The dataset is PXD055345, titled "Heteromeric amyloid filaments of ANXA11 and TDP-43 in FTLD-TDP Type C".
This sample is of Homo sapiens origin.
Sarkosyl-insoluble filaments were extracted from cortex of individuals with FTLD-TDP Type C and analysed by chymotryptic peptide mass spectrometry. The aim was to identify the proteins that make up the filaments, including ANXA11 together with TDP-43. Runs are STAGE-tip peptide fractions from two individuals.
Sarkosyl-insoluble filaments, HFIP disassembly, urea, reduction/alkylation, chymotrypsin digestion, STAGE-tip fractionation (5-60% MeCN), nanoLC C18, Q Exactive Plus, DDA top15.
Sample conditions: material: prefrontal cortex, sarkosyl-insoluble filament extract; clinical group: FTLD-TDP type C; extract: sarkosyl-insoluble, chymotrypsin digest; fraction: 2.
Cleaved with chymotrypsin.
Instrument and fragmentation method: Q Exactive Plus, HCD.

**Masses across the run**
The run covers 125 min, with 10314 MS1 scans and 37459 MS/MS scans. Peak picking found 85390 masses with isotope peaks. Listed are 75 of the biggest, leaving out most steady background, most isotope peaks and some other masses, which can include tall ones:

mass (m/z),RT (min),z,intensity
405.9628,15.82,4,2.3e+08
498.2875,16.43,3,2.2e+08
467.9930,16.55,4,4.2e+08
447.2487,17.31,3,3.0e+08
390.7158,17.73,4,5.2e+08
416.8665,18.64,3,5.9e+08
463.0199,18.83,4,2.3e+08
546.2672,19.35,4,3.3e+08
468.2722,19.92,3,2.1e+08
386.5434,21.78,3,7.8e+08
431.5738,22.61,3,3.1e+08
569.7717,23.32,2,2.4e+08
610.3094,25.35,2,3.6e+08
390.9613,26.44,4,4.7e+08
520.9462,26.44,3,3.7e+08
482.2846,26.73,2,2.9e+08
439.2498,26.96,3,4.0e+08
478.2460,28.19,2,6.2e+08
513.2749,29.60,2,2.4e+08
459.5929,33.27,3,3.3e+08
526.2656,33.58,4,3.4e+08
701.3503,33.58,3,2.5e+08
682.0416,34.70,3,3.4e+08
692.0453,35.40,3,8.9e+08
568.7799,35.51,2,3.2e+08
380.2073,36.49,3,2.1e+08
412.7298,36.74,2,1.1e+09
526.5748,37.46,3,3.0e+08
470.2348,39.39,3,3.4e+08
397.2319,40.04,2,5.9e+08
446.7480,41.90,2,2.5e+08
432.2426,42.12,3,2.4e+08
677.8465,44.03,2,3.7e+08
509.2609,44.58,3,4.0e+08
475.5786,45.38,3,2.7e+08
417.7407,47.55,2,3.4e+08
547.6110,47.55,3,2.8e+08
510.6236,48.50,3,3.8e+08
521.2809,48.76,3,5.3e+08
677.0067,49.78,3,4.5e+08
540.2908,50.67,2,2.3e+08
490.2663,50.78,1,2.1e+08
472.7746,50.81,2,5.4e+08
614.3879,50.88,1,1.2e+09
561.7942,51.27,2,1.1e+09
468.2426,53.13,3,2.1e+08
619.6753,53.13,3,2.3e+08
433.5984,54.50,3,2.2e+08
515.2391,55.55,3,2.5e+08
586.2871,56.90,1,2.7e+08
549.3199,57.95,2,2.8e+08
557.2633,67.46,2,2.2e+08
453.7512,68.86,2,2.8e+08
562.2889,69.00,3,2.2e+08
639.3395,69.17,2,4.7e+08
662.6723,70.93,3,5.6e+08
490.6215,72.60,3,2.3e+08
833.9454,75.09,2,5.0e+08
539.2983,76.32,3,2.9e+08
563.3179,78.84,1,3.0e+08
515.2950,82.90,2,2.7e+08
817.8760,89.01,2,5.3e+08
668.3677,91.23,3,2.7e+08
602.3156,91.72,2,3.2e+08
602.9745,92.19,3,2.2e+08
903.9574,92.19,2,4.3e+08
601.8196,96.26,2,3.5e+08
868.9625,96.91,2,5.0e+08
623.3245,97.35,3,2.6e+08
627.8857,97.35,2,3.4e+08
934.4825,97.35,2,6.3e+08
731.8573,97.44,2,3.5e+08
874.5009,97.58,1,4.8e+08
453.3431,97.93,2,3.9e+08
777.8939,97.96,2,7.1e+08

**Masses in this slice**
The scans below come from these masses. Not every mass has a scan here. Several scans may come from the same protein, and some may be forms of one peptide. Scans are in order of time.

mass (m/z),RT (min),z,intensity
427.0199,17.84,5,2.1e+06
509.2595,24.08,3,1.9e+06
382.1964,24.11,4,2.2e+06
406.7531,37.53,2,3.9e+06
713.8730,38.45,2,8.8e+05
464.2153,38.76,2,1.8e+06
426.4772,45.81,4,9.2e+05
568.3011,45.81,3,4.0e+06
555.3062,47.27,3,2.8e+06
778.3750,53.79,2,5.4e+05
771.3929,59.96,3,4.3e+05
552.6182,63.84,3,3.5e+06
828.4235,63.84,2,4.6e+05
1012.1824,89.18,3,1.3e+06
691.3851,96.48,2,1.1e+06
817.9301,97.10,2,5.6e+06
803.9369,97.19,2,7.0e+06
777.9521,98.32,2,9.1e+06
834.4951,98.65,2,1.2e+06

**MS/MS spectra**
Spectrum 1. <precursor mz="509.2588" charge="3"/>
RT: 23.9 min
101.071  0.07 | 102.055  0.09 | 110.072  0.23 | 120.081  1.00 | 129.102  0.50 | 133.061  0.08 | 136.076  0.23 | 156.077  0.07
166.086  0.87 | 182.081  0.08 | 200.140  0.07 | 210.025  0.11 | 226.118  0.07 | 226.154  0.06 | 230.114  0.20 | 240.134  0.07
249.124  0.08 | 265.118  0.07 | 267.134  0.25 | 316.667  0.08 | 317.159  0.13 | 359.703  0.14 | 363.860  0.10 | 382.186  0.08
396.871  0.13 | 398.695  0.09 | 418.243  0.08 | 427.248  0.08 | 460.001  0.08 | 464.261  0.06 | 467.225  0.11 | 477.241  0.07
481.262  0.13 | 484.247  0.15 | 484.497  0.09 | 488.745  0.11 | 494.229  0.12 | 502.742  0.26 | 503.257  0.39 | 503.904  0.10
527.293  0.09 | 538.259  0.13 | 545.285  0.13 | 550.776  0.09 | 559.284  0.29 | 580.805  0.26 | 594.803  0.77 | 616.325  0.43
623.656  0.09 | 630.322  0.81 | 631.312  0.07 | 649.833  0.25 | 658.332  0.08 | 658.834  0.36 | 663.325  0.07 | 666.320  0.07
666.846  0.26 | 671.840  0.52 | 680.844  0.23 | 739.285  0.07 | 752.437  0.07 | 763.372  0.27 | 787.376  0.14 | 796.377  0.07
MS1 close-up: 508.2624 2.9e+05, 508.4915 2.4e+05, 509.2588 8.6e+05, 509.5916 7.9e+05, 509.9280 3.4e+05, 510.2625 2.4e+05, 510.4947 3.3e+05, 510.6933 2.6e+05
Peptide: SHGRSRDHAIAATF
Assignment confidence: 99%
Matched peaks: imm(F) (120.081); y1 (166.086); b12^2 (630.322); b11^2 (594.803); b13-H2O^2 (671.840); precursor-H2O^3 (503.257); b10^2 (559.284); b9^2 (502.742); y2 (267.134); b13^2 (680.844); imm(H) (110.072); b9-NH3^2 (494.229); b8^2 (467.225); b7^2 (398.695); b10-NH3^2 (550.776); y2-H2O (249.124); b7 (796.377)

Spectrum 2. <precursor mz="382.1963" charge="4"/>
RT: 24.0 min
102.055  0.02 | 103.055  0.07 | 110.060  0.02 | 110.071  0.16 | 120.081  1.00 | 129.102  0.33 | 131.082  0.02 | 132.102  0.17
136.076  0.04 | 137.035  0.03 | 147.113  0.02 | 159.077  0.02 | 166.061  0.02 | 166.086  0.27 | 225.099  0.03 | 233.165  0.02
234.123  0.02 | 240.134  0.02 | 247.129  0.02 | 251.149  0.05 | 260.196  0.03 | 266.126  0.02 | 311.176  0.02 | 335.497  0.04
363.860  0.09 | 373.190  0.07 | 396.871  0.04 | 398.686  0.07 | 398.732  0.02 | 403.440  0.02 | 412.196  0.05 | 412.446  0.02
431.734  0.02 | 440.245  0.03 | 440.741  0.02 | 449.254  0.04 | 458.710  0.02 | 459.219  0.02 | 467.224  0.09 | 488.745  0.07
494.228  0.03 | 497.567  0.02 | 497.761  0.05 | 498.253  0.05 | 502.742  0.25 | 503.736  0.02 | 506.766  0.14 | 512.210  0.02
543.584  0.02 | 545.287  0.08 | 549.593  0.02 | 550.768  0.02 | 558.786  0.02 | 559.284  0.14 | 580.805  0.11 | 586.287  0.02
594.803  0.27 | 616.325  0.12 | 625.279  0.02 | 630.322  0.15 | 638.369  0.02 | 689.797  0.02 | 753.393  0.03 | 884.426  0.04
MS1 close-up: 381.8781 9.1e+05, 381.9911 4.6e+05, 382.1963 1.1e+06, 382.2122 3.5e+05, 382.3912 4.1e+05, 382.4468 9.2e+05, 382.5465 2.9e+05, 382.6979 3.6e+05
The same neutral mass as scan 1, at another charge and at about the same time. The peaks in common include scan 1's b8^2, b9^2, b10^2, b11^2, b12^2 and y1.
Peptide: SHGRSRDHAIAATF
Assignment confidence: 99%
Matched peaks: imm(F) (120.081); y1 (166.086); b11^2 (594.803); b9^2 (502.742); imm(H) (110.071); b12^2 (630.322); b10^2 (559.284); b8^2 (467.224); b10^3 (373.190); b9^3 (335.497); b11^3 (396.871); b9-NH3^2 (494.228); b2 (225.099); b8-NH3^2 (458.710); b10-NH3^2 (550.768); b11-NH3^2 (586.287)

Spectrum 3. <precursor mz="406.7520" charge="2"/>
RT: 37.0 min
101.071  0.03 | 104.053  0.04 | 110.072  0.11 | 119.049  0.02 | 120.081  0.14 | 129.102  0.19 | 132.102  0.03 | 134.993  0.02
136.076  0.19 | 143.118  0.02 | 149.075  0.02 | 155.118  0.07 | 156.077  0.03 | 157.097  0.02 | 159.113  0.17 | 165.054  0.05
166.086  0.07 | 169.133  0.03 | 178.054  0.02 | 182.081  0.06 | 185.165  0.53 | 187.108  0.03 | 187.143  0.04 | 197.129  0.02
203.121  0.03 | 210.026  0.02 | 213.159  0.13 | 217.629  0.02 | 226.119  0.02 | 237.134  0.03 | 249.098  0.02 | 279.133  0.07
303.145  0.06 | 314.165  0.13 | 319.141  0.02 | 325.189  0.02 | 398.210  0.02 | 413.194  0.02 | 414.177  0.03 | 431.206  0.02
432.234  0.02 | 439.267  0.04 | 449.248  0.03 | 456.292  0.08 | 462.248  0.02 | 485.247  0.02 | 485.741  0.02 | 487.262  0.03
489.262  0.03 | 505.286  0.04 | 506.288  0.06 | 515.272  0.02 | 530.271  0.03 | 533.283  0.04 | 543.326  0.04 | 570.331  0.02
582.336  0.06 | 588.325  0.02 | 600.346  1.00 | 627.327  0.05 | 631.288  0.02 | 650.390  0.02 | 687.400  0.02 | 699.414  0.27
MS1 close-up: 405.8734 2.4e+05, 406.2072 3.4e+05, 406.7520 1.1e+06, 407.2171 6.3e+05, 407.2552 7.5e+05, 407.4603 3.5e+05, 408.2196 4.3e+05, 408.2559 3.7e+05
Peptide: IVGSPRAL
Assignment confidence: 99%
Matched peaks: y6 (600.346); a2 (185.165); y7 (699.414); internal-VG-CO (129.102); b2 (213.159); y4 (456.292); y6-H2O (582.336); y4-NH3 (439.267); y5 (543.326); y1 (132.102); internal-VG (157.097)

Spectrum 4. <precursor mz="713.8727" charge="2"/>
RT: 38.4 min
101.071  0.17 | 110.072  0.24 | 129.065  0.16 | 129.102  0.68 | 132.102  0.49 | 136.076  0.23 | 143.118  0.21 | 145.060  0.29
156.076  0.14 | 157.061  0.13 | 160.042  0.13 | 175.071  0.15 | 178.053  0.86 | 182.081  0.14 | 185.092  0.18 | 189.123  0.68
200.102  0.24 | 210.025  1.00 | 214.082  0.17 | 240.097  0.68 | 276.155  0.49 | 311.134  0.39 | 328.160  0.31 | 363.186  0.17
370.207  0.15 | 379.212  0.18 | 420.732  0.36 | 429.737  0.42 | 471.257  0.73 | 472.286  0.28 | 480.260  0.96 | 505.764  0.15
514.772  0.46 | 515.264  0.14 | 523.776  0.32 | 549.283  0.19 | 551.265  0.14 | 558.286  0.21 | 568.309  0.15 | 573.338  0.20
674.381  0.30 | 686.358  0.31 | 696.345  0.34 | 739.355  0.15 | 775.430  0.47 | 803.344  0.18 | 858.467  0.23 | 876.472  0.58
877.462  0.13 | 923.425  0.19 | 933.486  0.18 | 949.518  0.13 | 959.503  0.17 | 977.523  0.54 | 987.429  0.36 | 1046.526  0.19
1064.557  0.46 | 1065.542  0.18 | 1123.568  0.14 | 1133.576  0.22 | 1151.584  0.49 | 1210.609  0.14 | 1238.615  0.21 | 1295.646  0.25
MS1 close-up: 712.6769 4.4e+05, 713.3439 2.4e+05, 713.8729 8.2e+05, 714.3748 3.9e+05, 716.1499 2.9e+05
Peptide: RTTITTTTTSSSGL
Assignment confidence: 99%
Matched peaks: b9-H2O^2 (480.260); y2 (189.123); b8 (876.472); b9 (977.523); y3 (276.155); y1 (132.102); b11 (1151.584); b7 (775.430); b10 (1064.557); b8-H2O^2 (429.737); b10-H2O^2 (523.776); b6 (674.381); internal-SG (145.060); b4 (472.286); b13 (1295.646); b8-H2O (858.467); b11-H2O (1133.576); b12 (1238.615); b5 (573.338); b7-H2O^2 (379.212); b9-H2O (959.503); y4 (363.186); internal-SS (175.071); y6 (551.265); internal-SS-H2O (157.061)

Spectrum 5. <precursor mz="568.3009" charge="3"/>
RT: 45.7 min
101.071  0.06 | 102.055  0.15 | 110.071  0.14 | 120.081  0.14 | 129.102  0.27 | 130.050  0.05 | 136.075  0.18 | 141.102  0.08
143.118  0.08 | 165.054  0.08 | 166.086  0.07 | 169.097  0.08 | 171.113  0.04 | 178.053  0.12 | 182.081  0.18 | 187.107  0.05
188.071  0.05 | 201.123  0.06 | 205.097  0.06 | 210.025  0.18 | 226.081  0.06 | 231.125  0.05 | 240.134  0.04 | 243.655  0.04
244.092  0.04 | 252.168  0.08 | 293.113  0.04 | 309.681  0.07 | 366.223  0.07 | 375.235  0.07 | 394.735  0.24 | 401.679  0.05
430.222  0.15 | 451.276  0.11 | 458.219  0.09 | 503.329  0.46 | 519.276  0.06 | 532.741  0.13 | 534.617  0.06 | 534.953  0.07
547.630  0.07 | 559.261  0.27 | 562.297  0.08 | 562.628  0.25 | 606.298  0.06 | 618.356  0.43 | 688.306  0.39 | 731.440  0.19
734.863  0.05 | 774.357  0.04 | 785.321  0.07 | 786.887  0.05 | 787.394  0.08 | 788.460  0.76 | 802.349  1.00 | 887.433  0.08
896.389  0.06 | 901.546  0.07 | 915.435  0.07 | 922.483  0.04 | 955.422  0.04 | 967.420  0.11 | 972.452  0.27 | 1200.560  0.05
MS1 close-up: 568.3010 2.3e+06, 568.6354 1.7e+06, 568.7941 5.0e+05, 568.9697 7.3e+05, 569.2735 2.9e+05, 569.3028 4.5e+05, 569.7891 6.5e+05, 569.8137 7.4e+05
Peptide: RC(cam)LEENLGIDKRVT
Assignment confidence: 99%
Matched peaks: b6 (802.349); y7 (788.460); y4 (503.329); y5 (618.356); b5 (688.306); b8 (972.452); b4 (559.261); precursor-NH3^3 (562.628); y7^2 (394.735); y6 (731.440); b3 (430.222); y1-H2O (102.055); y8^2 (451.276); b7^2 (458.219); internal-LG-CO (143.118); precursor-H2O^3 (562.297); y4^2 (252.168); a7 (887.433); y5^2 (309.681); y8 (901.546); y3 (375.235); b6-NH3 (785.321); b7 (915.435); y6^2 (366.223); internal-EN-H2O (226.081); y2-H2O (201.123); b6^2 (401.679); b10 (1200.560); y4-NH3^2 (243.655); a6 (774.357); b8-NH3 (955.422); internal-LG (171.113); internal-EN (244.092)

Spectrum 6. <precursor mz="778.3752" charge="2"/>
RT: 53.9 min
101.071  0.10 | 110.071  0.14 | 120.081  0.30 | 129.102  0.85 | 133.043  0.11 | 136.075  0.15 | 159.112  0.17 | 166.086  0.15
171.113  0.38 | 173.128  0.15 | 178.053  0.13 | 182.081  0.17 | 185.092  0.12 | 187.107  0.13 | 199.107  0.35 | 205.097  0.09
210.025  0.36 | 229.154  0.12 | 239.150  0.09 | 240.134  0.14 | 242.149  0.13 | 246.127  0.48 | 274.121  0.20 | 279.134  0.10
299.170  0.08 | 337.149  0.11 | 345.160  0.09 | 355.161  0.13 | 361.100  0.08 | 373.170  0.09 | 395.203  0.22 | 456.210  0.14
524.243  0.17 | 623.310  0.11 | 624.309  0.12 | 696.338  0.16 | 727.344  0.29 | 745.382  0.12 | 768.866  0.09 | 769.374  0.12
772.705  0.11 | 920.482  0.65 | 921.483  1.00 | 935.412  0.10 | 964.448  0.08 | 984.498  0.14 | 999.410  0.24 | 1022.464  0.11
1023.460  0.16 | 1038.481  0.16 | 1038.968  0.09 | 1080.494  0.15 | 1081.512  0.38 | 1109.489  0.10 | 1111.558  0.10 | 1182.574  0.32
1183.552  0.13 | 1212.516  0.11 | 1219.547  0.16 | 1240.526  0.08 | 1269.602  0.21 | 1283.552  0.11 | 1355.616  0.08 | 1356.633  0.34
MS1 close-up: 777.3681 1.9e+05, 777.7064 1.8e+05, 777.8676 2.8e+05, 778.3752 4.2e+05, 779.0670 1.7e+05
Peptide: TPSSTC(cam)PSLVEGRY as its M+2 isotope
Assignment confidence: 90%
Matched peaks: y8 M+1 (921.483); y8 (920.482); a2 (171.113); b2 (199.107); y3 (395.203); y1 (182.081); y4 (524.243); y9 (1080.494); imm(Y) (136.075); b5-H2O (456.210); b4-H2O (355.161); y5 M+1 (624.309); imm(C(cam)) (133.043); y5 (623.310); b4 (373.170); y12 (1355.616)

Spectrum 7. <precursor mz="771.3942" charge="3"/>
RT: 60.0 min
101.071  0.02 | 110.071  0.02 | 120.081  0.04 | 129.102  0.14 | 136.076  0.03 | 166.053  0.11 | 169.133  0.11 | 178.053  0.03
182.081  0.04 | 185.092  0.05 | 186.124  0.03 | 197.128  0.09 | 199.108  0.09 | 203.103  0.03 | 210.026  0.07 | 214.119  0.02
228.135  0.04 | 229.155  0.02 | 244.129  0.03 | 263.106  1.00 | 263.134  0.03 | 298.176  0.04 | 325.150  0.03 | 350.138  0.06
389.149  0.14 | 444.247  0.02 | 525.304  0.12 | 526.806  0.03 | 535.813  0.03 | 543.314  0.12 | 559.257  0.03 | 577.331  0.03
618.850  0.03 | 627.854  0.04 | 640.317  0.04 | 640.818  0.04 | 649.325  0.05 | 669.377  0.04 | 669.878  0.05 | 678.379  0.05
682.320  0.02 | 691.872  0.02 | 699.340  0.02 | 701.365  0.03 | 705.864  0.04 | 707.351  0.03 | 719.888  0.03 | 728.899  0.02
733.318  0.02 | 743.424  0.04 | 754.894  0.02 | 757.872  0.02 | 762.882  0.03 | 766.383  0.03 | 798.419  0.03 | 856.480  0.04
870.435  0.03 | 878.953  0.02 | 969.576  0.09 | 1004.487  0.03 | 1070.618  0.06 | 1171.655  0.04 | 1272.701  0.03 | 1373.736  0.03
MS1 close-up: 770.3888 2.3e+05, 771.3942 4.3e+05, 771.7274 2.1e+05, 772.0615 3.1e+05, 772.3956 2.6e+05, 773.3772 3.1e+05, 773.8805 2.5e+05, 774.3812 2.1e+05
Peptide: PVTVTRTTITTTTTSSSGLGSPM(ox)
Assignment confidence: 99%
Matched peaks: y2 (263.106); y4-H2O (389.149); a2 (169.133); y1 (166.053); y2-CH4SO (199.108); b9 (969.576); b2 (197.128); b10 (1070.618); y3 (350.138); b13-H2O^2 (678.379); internal-SP (185.092); b12-H2O^2 (627.854); b3 (298.176); b8 (856.480); internal-GLG (228.135); b11 (1171.655); b12 (1272.701); b10^2 (535.813); b11-H2O^2 (577.331); b10-H2O^2 (526.806); y6-H2O (559.257); internal-TT (203.103); b14-H2O^2 (728.899); y8-H2O (733.318)

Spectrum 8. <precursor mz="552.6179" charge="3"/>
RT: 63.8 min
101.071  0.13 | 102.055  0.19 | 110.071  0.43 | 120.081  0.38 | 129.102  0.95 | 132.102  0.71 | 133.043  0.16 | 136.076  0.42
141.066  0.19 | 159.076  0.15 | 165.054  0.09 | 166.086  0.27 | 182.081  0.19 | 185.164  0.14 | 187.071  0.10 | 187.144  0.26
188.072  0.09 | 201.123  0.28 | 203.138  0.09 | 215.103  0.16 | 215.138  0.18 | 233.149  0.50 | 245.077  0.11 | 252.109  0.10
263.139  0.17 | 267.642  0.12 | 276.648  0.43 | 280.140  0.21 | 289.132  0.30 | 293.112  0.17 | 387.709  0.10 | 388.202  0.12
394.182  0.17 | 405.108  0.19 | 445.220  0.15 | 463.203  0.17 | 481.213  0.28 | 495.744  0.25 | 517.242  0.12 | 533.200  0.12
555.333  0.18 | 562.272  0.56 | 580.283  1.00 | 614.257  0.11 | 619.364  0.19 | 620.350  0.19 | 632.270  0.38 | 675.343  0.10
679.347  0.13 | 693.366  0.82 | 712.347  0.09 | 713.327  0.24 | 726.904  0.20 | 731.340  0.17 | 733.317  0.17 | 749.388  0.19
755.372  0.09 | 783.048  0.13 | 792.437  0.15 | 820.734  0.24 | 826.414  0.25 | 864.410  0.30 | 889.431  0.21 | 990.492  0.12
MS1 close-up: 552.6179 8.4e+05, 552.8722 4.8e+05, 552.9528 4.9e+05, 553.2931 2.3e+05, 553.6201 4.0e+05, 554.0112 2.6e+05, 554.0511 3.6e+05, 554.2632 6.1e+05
Peptide: AAHNSVIVDEC(cam)KVTL
Assignment confidence: 99%
Matched peaks: b6 (580.283); b7 (693.366); y1 (132.102); b6-H2O (562.272); y2 (233.149); imm(H) (110.071); y7 (864.410); b5 (481.213); b3 (280.140); imm(E) (102.055); internal-DEC(cam) (405.108); y6 (749.388); y5 (620.350); y2-H2O (215.138); b5-H2O (463.203); b4 (394.182); imm(C(cam)) (133.043); b8 (792.437); internal-EC(cam)KV (517.242); b8-NH3^2 (388.202); internal-DEC(cam)K (533.200); b13^2 (712.347)

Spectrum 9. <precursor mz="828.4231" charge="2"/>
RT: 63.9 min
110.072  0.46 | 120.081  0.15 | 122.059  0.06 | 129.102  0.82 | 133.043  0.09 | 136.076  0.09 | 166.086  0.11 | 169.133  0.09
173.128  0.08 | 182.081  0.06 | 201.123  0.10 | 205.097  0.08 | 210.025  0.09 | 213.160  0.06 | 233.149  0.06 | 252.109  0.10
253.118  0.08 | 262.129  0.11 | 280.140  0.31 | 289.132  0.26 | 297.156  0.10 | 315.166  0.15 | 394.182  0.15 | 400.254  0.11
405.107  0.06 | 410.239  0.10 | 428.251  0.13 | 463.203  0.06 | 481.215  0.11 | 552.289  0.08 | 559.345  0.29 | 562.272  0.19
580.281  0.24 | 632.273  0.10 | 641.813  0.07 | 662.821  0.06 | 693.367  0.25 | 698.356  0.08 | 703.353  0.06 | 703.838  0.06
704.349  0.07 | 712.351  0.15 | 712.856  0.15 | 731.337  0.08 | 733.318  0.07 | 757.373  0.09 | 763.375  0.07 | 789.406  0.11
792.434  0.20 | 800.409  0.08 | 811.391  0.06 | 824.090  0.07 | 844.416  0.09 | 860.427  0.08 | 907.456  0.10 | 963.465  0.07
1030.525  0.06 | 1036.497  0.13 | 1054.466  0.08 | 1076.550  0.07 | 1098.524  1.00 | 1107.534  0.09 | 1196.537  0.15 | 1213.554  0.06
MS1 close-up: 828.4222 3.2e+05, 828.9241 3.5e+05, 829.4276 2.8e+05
Same neutral mass as scan 8, in a different charge state and at about the same time. Shared peaks include that scan's b3, b4, b5, b6, b7, b8, b13^2 and y2.
Peptide: AAHNSVIVDEC(cam)KVTL
Assignment confidence: 99%
Matched peaks: imm(H) (110.072); b3 (280.140); b7 (693.367); b6 (580.281); b8 (792.434); b6-H2O (562.272); b13^2 M+1 (712.856); b4 (394.182); b11 (1196.537); b13^2 (712.351); b10 (1036.497); b5 (481.215); b3-H2O (262.129); b9 (907.456); imm(C(cam)) (133.043); a6 (552.289); y9 (1076.550); b5-H2O (463.203); y2 (233.149); b13-H2O^2 (703.353); b13-NH3^2 (703.838); b12^2 (662.821); internal-DEC(cam) (405.107)

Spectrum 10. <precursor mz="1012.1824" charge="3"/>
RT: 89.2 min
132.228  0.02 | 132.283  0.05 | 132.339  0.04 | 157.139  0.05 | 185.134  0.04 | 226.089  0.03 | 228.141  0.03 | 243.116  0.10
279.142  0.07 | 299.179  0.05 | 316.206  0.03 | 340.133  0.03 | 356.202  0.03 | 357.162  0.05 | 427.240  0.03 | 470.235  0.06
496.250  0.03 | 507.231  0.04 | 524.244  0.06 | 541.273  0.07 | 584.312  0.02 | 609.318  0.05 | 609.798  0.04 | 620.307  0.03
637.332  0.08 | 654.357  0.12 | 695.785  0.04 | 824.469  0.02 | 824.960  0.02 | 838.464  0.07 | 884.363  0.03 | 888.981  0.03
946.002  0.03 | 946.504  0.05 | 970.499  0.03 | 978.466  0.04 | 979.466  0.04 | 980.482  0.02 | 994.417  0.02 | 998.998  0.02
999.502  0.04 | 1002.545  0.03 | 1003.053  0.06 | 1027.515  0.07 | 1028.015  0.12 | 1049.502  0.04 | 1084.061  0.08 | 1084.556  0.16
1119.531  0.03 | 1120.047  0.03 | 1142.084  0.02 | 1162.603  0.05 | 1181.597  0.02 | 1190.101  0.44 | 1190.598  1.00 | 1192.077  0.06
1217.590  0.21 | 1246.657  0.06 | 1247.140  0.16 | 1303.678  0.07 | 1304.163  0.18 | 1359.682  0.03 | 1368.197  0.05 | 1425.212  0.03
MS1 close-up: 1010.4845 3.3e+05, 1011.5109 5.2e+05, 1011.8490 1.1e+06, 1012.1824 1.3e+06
Peptide: ALNQNLPDLGGPRLC(cam)PVPAAGGARSPSSPY as its M+2 isotope
Assignment confidence: 90%
Matched peaks: y24^2 M+1 (1190.598); y24^2 (1190.101); y13 (1217.590); y22^2 M+1 (1084.556); y21^2 M+1 (1028.015); b6 (654.357); y22^2 (1084.061); b6-NH3 (637.332); y21^2 (1027.515); b5 (541.273); y26^2 (1303.678); b5-NH3 (524.244); y25^2 (1246.657); internal-LNQN (470.235); internal-C(cam)PV (357.162); y11 (1049.502); y10 M+1 (979.466); y20^2 M+1 (999.502); y10 (978.466); y19^2 (970.499); y20^2 (998.998); y24-NH3^2 (1181.597)

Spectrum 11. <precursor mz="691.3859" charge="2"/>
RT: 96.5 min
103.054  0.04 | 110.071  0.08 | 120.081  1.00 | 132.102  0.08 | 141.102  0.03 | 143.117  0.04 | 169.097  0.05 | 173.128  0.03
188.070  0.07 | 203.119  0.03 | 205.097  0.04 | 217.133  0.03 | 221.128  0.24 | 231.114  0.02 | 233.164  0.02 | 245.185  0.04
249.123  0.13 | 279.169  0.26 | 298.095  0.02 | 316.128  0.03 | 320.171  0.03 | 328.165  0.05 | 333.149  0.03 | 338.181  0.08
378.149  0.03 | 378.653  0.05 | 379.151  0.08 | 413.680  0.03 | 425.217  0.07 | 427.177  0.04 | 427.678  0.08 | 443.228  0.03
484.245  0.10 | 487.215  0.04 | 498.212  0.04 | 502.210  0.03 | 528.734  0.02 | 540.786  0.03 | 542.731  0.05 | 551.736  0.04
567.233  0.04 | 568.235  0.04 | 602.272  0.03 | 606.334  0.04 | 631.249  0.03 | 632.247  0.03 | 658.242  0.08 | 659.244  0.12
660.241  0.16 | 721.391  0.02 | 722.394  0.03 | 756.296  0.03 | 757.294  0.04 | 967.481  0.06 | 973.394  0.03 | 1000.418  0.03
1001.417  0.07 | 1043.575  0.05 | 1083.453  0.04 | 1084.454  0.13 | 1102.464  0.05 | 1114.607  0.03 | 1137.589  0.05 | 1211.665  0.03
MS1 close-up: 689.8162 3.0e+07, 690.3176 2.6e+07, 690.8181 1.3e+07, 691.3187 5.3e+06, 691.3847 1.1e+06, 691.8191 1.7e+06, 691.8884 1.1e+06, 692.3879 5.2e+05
Peptide: GLPAAAERELELL
Assignment confidence: 75%
Matched peaks: y1 (132.102); y9 (1043.575); b11 (1137.589); a2 (143.117); y2 (245.185); y11^2 (606.334); y10 (1114.607); y11 (1211.665)
Likely interfering peptide: SIHC(cam)C(cam)PPFTFL [z=2] - y2 (279.169); b3 (338.181); b4 (498.212); b5 (658.242); y6 (721.391)

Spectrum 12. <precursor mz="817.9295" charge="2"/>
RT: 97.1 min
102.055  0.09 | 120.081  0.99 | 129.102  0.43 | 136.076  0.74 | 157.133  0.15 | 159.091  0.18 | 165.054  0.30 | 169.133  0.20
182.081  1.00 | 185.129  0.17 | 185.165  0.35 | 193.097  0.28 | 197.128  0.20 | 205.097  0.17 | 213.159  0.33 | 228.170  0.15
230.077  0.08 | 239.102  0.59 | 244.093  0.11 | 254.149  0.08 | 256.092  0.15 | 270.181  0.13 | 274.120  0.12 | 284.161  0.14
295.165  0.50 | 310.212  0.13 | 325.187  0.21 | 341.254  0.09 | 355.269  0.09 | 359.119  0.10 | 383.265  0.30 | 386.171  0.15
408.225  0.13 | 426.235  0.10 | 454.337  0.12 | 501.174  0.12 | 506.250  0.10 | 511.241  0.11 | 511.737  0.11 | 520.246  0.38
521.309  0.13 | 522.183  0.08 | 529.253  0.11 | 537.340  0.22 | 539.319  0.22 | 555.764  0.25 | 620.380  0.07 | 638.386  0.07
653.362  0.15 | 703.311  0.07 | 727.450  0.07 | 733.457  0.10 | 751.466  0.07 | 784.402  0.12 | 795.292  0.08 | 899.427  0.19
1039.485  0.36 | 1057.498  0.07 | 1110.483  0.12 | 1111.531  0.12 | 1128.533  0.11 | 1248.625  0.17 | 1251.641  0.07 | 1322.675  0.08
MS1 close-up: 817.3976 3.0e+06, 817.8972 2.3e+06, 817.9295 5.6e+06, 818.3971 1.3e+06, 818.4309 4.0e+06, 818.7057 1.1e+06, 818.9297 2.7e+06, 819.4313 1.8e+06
Peptide: VLPVGATINMDGTALY
Assignment confidence: 90%
Matched peaks: y1 (182.081); imm(Y) (136.076); y2 (295.165); a2 (185.165); b2 (213.159); internal-PVGATI (539.319); b6 (537.340); internal-PVGA (325.187); b3 (310.212); b8-H2O (733.457); internal-PVGAT (426.235); internal-PVG (254.149); b14-H2O (1322.675); b7-H2O (620.380); b13-H2O (1251.641); b7 (638.386); b8 (751.466)

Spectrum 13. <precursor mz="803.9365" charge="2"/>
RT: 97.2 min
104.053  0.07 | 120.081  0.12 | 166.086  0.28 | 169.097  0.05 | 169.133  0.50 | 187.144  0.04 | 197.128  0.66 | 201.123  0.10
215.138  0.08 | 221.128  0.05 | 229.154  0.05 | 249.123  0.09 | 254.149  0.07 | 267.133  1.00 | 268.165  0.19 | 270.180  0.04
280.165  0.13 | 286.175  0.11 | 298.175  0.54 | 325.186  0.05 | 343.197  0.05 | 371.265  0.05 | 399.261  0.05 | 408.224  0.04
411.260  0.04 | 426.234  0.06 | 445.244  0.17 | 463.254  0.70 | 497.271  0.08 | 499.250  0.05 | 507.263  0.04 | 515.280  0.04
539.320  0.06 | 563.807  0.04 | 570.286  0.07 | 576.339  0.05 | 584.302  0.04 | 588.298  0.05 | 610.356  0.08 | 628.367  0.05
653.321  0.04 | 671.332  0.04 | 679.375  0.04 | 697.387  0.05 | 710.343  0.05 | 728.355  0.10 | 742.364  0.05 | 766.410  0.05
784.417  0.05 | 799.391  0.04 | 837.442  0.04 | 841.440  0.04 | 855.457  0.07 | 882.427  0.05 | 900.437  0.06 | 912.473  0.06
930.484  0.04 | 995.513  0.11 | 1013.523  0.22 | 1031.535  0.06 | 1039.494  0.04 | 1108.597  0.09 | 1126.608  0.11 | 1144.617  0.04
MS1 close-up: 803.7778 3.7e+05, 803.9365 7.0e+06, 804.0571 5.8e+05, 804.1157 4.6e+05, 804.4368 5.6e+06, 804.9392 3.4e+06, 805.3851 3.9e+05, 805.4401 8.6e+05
Peptide: ITALGTASSAGTLPVTF
Assignment confidence: 99%
Matched peaks: y2 (267.133); y4 (463.254); b2-H2O (197.128); internal-PVT (298.175); y1 (166.086); b12-H2O (1013.523); b3-H2O (268.165); y4-H2O (445.244); internal-PVT-H2O (280.165); imm(F) (120.081); b13-H2O (1126.608); b3 (286.175); internal-VT (201.123); y2-H2O (249.123); b2 (215.138); b7-H2O (610.356); b10-H2O (855.457); b6-H2O (539.320); b11-H2O (912.473); b12 (1031.535); b8-H2O (697.387); a4 (371.265); y5 (576.339); internal-TALG (343.197); b7 (628.367); b9-H2O (784.417); b4 (399.261); a2 (187.144); b11 (930.484); b13 (1144.617); internal-TLPV (411.260)

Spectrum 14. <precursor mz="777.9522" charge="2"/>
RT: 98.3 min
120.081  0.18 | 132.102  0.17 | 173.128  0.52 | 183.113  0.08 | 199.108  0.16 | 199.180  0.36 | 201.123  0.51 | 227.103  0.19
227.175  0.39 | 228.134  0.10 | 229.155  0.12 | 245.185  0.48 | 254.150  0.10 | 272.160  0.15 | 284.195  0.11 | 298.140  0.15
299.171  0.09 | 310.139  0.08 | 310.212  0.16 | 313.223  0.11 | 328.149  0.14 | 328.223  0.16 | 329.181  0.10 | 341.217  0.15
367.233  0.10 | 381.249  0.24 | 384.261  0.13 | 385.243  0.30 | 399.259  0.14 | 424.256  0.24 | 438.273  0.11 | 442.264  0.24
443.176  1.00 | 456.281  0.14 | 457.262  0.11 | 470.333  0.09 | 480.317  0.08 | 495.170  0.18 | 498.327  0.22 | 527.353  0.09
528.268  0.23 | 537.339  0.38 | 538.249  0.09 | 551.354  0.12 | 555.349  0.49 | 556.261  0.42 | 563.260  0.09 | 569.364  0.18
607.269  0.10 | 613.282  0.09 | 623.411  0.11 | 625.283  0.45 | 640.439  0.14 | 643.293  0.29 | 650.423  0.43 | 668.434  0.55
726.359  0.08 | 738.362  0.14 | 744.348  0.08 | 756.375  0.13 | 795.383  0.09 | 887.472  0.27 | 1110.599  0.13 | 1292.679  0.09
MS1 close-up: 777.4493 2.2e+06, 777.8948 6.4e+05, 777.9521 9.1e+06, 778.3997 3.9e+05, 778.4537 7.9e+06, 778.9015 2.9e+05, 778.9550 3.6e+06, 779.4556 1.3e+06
Peptide: ILTAVGLPTEDISLL
Assignment confidence: 99%
Matched peaks: internal-PTED (443.176); b7 (668.434); b6 (555.349); y2 (245.185); b7-H2O (650.423); internal-PTEDI (556.261); b2 (227.175); b6-H2O (537.339); a2 (199.180); internal-LTAV (385.243); internal-PTEDIS (643.293); y8 (887.472); b4-H2O (381.249); b5 (498.327); y1 (132.102); b3-H2O (310.212); b3 (328.223); internal-AVGL (341.217); internal-TAV (272.160); b4 (399.259); internal-PTE (328.149); a7 (640.439); b11 (1110.599); internal-TAV-H2O (254.150); internal-VGLP (367.233); internal-TAVG (329.181); internal-AVG (228.134); a5 (470.333); a6 (527.353); b5-H2O (480.317); internal-PTE-H2O (310.139)

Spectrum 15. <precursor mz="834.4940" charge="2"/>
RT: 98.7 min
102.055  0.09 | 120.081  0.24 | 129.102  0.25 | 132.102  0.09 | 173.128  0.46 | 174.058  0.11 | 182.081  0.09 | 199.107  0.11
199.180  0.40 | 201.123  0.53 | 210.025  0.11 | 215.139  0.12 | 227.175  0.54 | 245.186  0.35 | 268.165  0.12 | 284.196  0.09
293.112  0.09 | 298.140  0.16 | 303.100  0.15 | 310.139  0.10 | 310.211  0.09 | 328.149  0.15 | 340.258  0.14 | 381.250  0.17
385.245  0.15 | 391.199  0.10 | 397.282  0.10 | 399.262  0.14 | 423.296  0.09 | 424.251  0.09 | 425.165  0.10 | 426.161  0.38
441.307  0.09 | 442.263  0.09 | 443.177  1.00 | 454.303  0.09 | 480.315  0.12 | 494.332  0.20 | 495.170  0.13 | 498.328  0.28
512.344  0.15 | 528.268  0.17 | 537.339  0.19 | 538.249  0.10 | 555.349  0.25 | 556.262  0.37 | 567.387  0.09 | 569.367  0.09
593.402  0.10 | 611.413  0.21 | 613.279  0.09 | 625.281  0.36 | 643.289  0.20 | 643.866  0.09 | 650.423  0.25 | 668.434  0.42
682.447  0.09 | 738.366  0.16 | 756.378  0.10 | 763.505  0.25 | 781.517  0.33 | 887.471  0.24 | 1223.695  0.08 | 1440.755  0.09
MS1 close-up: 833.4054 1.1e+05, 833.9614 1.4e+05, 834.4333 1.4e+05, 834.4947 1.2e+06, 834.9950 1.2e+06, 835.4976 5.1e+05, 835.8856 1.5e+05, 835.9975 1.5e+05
Relative to scan 14, the neutral mass is about 113.08 Da heavier. Recurring here: that scan's b2, y1, y2 and y8. Moved by the same mass: that scan's b3 to 441.307 (b4 here), b4 to 512.344 (b5 here), b5 to 611.413 (b6 here), b6 to 668.434 (b7 here), b7 to 781.517 (b8 here).
Peptide: LILTAVGLPTEDISLL
Assignment confidence: 99%
Matched peaks: internal-PTED (443.177); b2 (227.175); b7 (668.434); a2 (199.180); internal-PTEDI (556.262); y2 (245.186); b8 (781.517); b8-H2O (763.505); b7-H2O (650.423); y8 (887.471); b6 (611.413); internal-PTEDIS (643.289); b5-H2O (494.332); internal-PTE (328.149); b5 (512.344); internal-LTAV (385.245); b3 (340.258); internal-ILTA (399.262); internal-GLP (268.165); b6-H2O (593.402); internal-PTE-H2O (310.139); b4-H2O (423.296); b4 (441.307); imm(E) (102.055); y1 (132.102); b12 (1223.695)

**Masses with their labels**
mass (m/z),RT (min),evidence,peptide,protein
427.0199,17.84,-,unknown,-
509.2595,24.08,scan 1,SHGRSRDHAIAATF,MYADM
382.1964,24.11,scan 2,SHGRSRDHAIAATF,MYADM
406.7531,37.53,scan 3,IVGSPRAL,MYADM
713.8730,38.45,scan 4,RTTITTTTTSSSGL,MYADM
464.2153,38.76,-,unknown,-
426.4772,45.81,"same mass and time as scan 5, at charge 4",RC(cam)LEENLGIDKRVT,SLC1A2
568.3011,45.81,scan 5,RC(cam)LEENLGIDKRVT,SLC1A2
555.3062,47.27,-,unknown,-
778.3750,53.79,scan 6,TPSSTC(cam)PSLVEGRY as its M+2 isotope,KIF1A
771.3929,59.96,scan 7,PVTVTRTTITTTTTSSSGLGSPM(ox),MYADM
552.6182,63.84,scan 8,AAHNSVIVDEC(cam)KVTL,SLC1A2
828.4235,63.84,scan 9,AAHNSVIVDEC(cam)KVTL,SLC1A2
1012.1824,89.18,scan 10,ALNQNLPDLGGPRLC(cam)PVPAAGGARSPSSPY as its M+2 isotope,KANK3
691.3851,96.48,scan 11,GLPAAAERELELL (uncertain),"KANK3, if the peptide is right"
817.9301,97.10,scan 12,VLPVGATINMDGTALY,SLC1A2 (or a close relative)
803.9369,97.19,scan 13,ITALGTASSAGTLPVTF,SLC1A2
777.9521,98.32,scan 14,ILTAVGLPTEDISLL,SLC1A2
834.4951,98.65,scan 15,LILTAVGLPTEDISLL,SLC1A2

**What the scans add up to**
- Scans 1, 2, 3, 4 and 7: 4 peptides of Myeloid-associated differentiation marker (MYADM, Q96S97). These scans cover residues 2-32 and 129-142 of its 322 residues.
- Scans 5, 8, 9, 12, 13, 14 and 15: 6 peptides of Excitatory amino acid transporter 2 (SLC1A2, P43004). These scans cover residues 356-386, 389-404, 452-467 and 540-554 of its 574 residues. 1 of the peptides could also come from a close relative.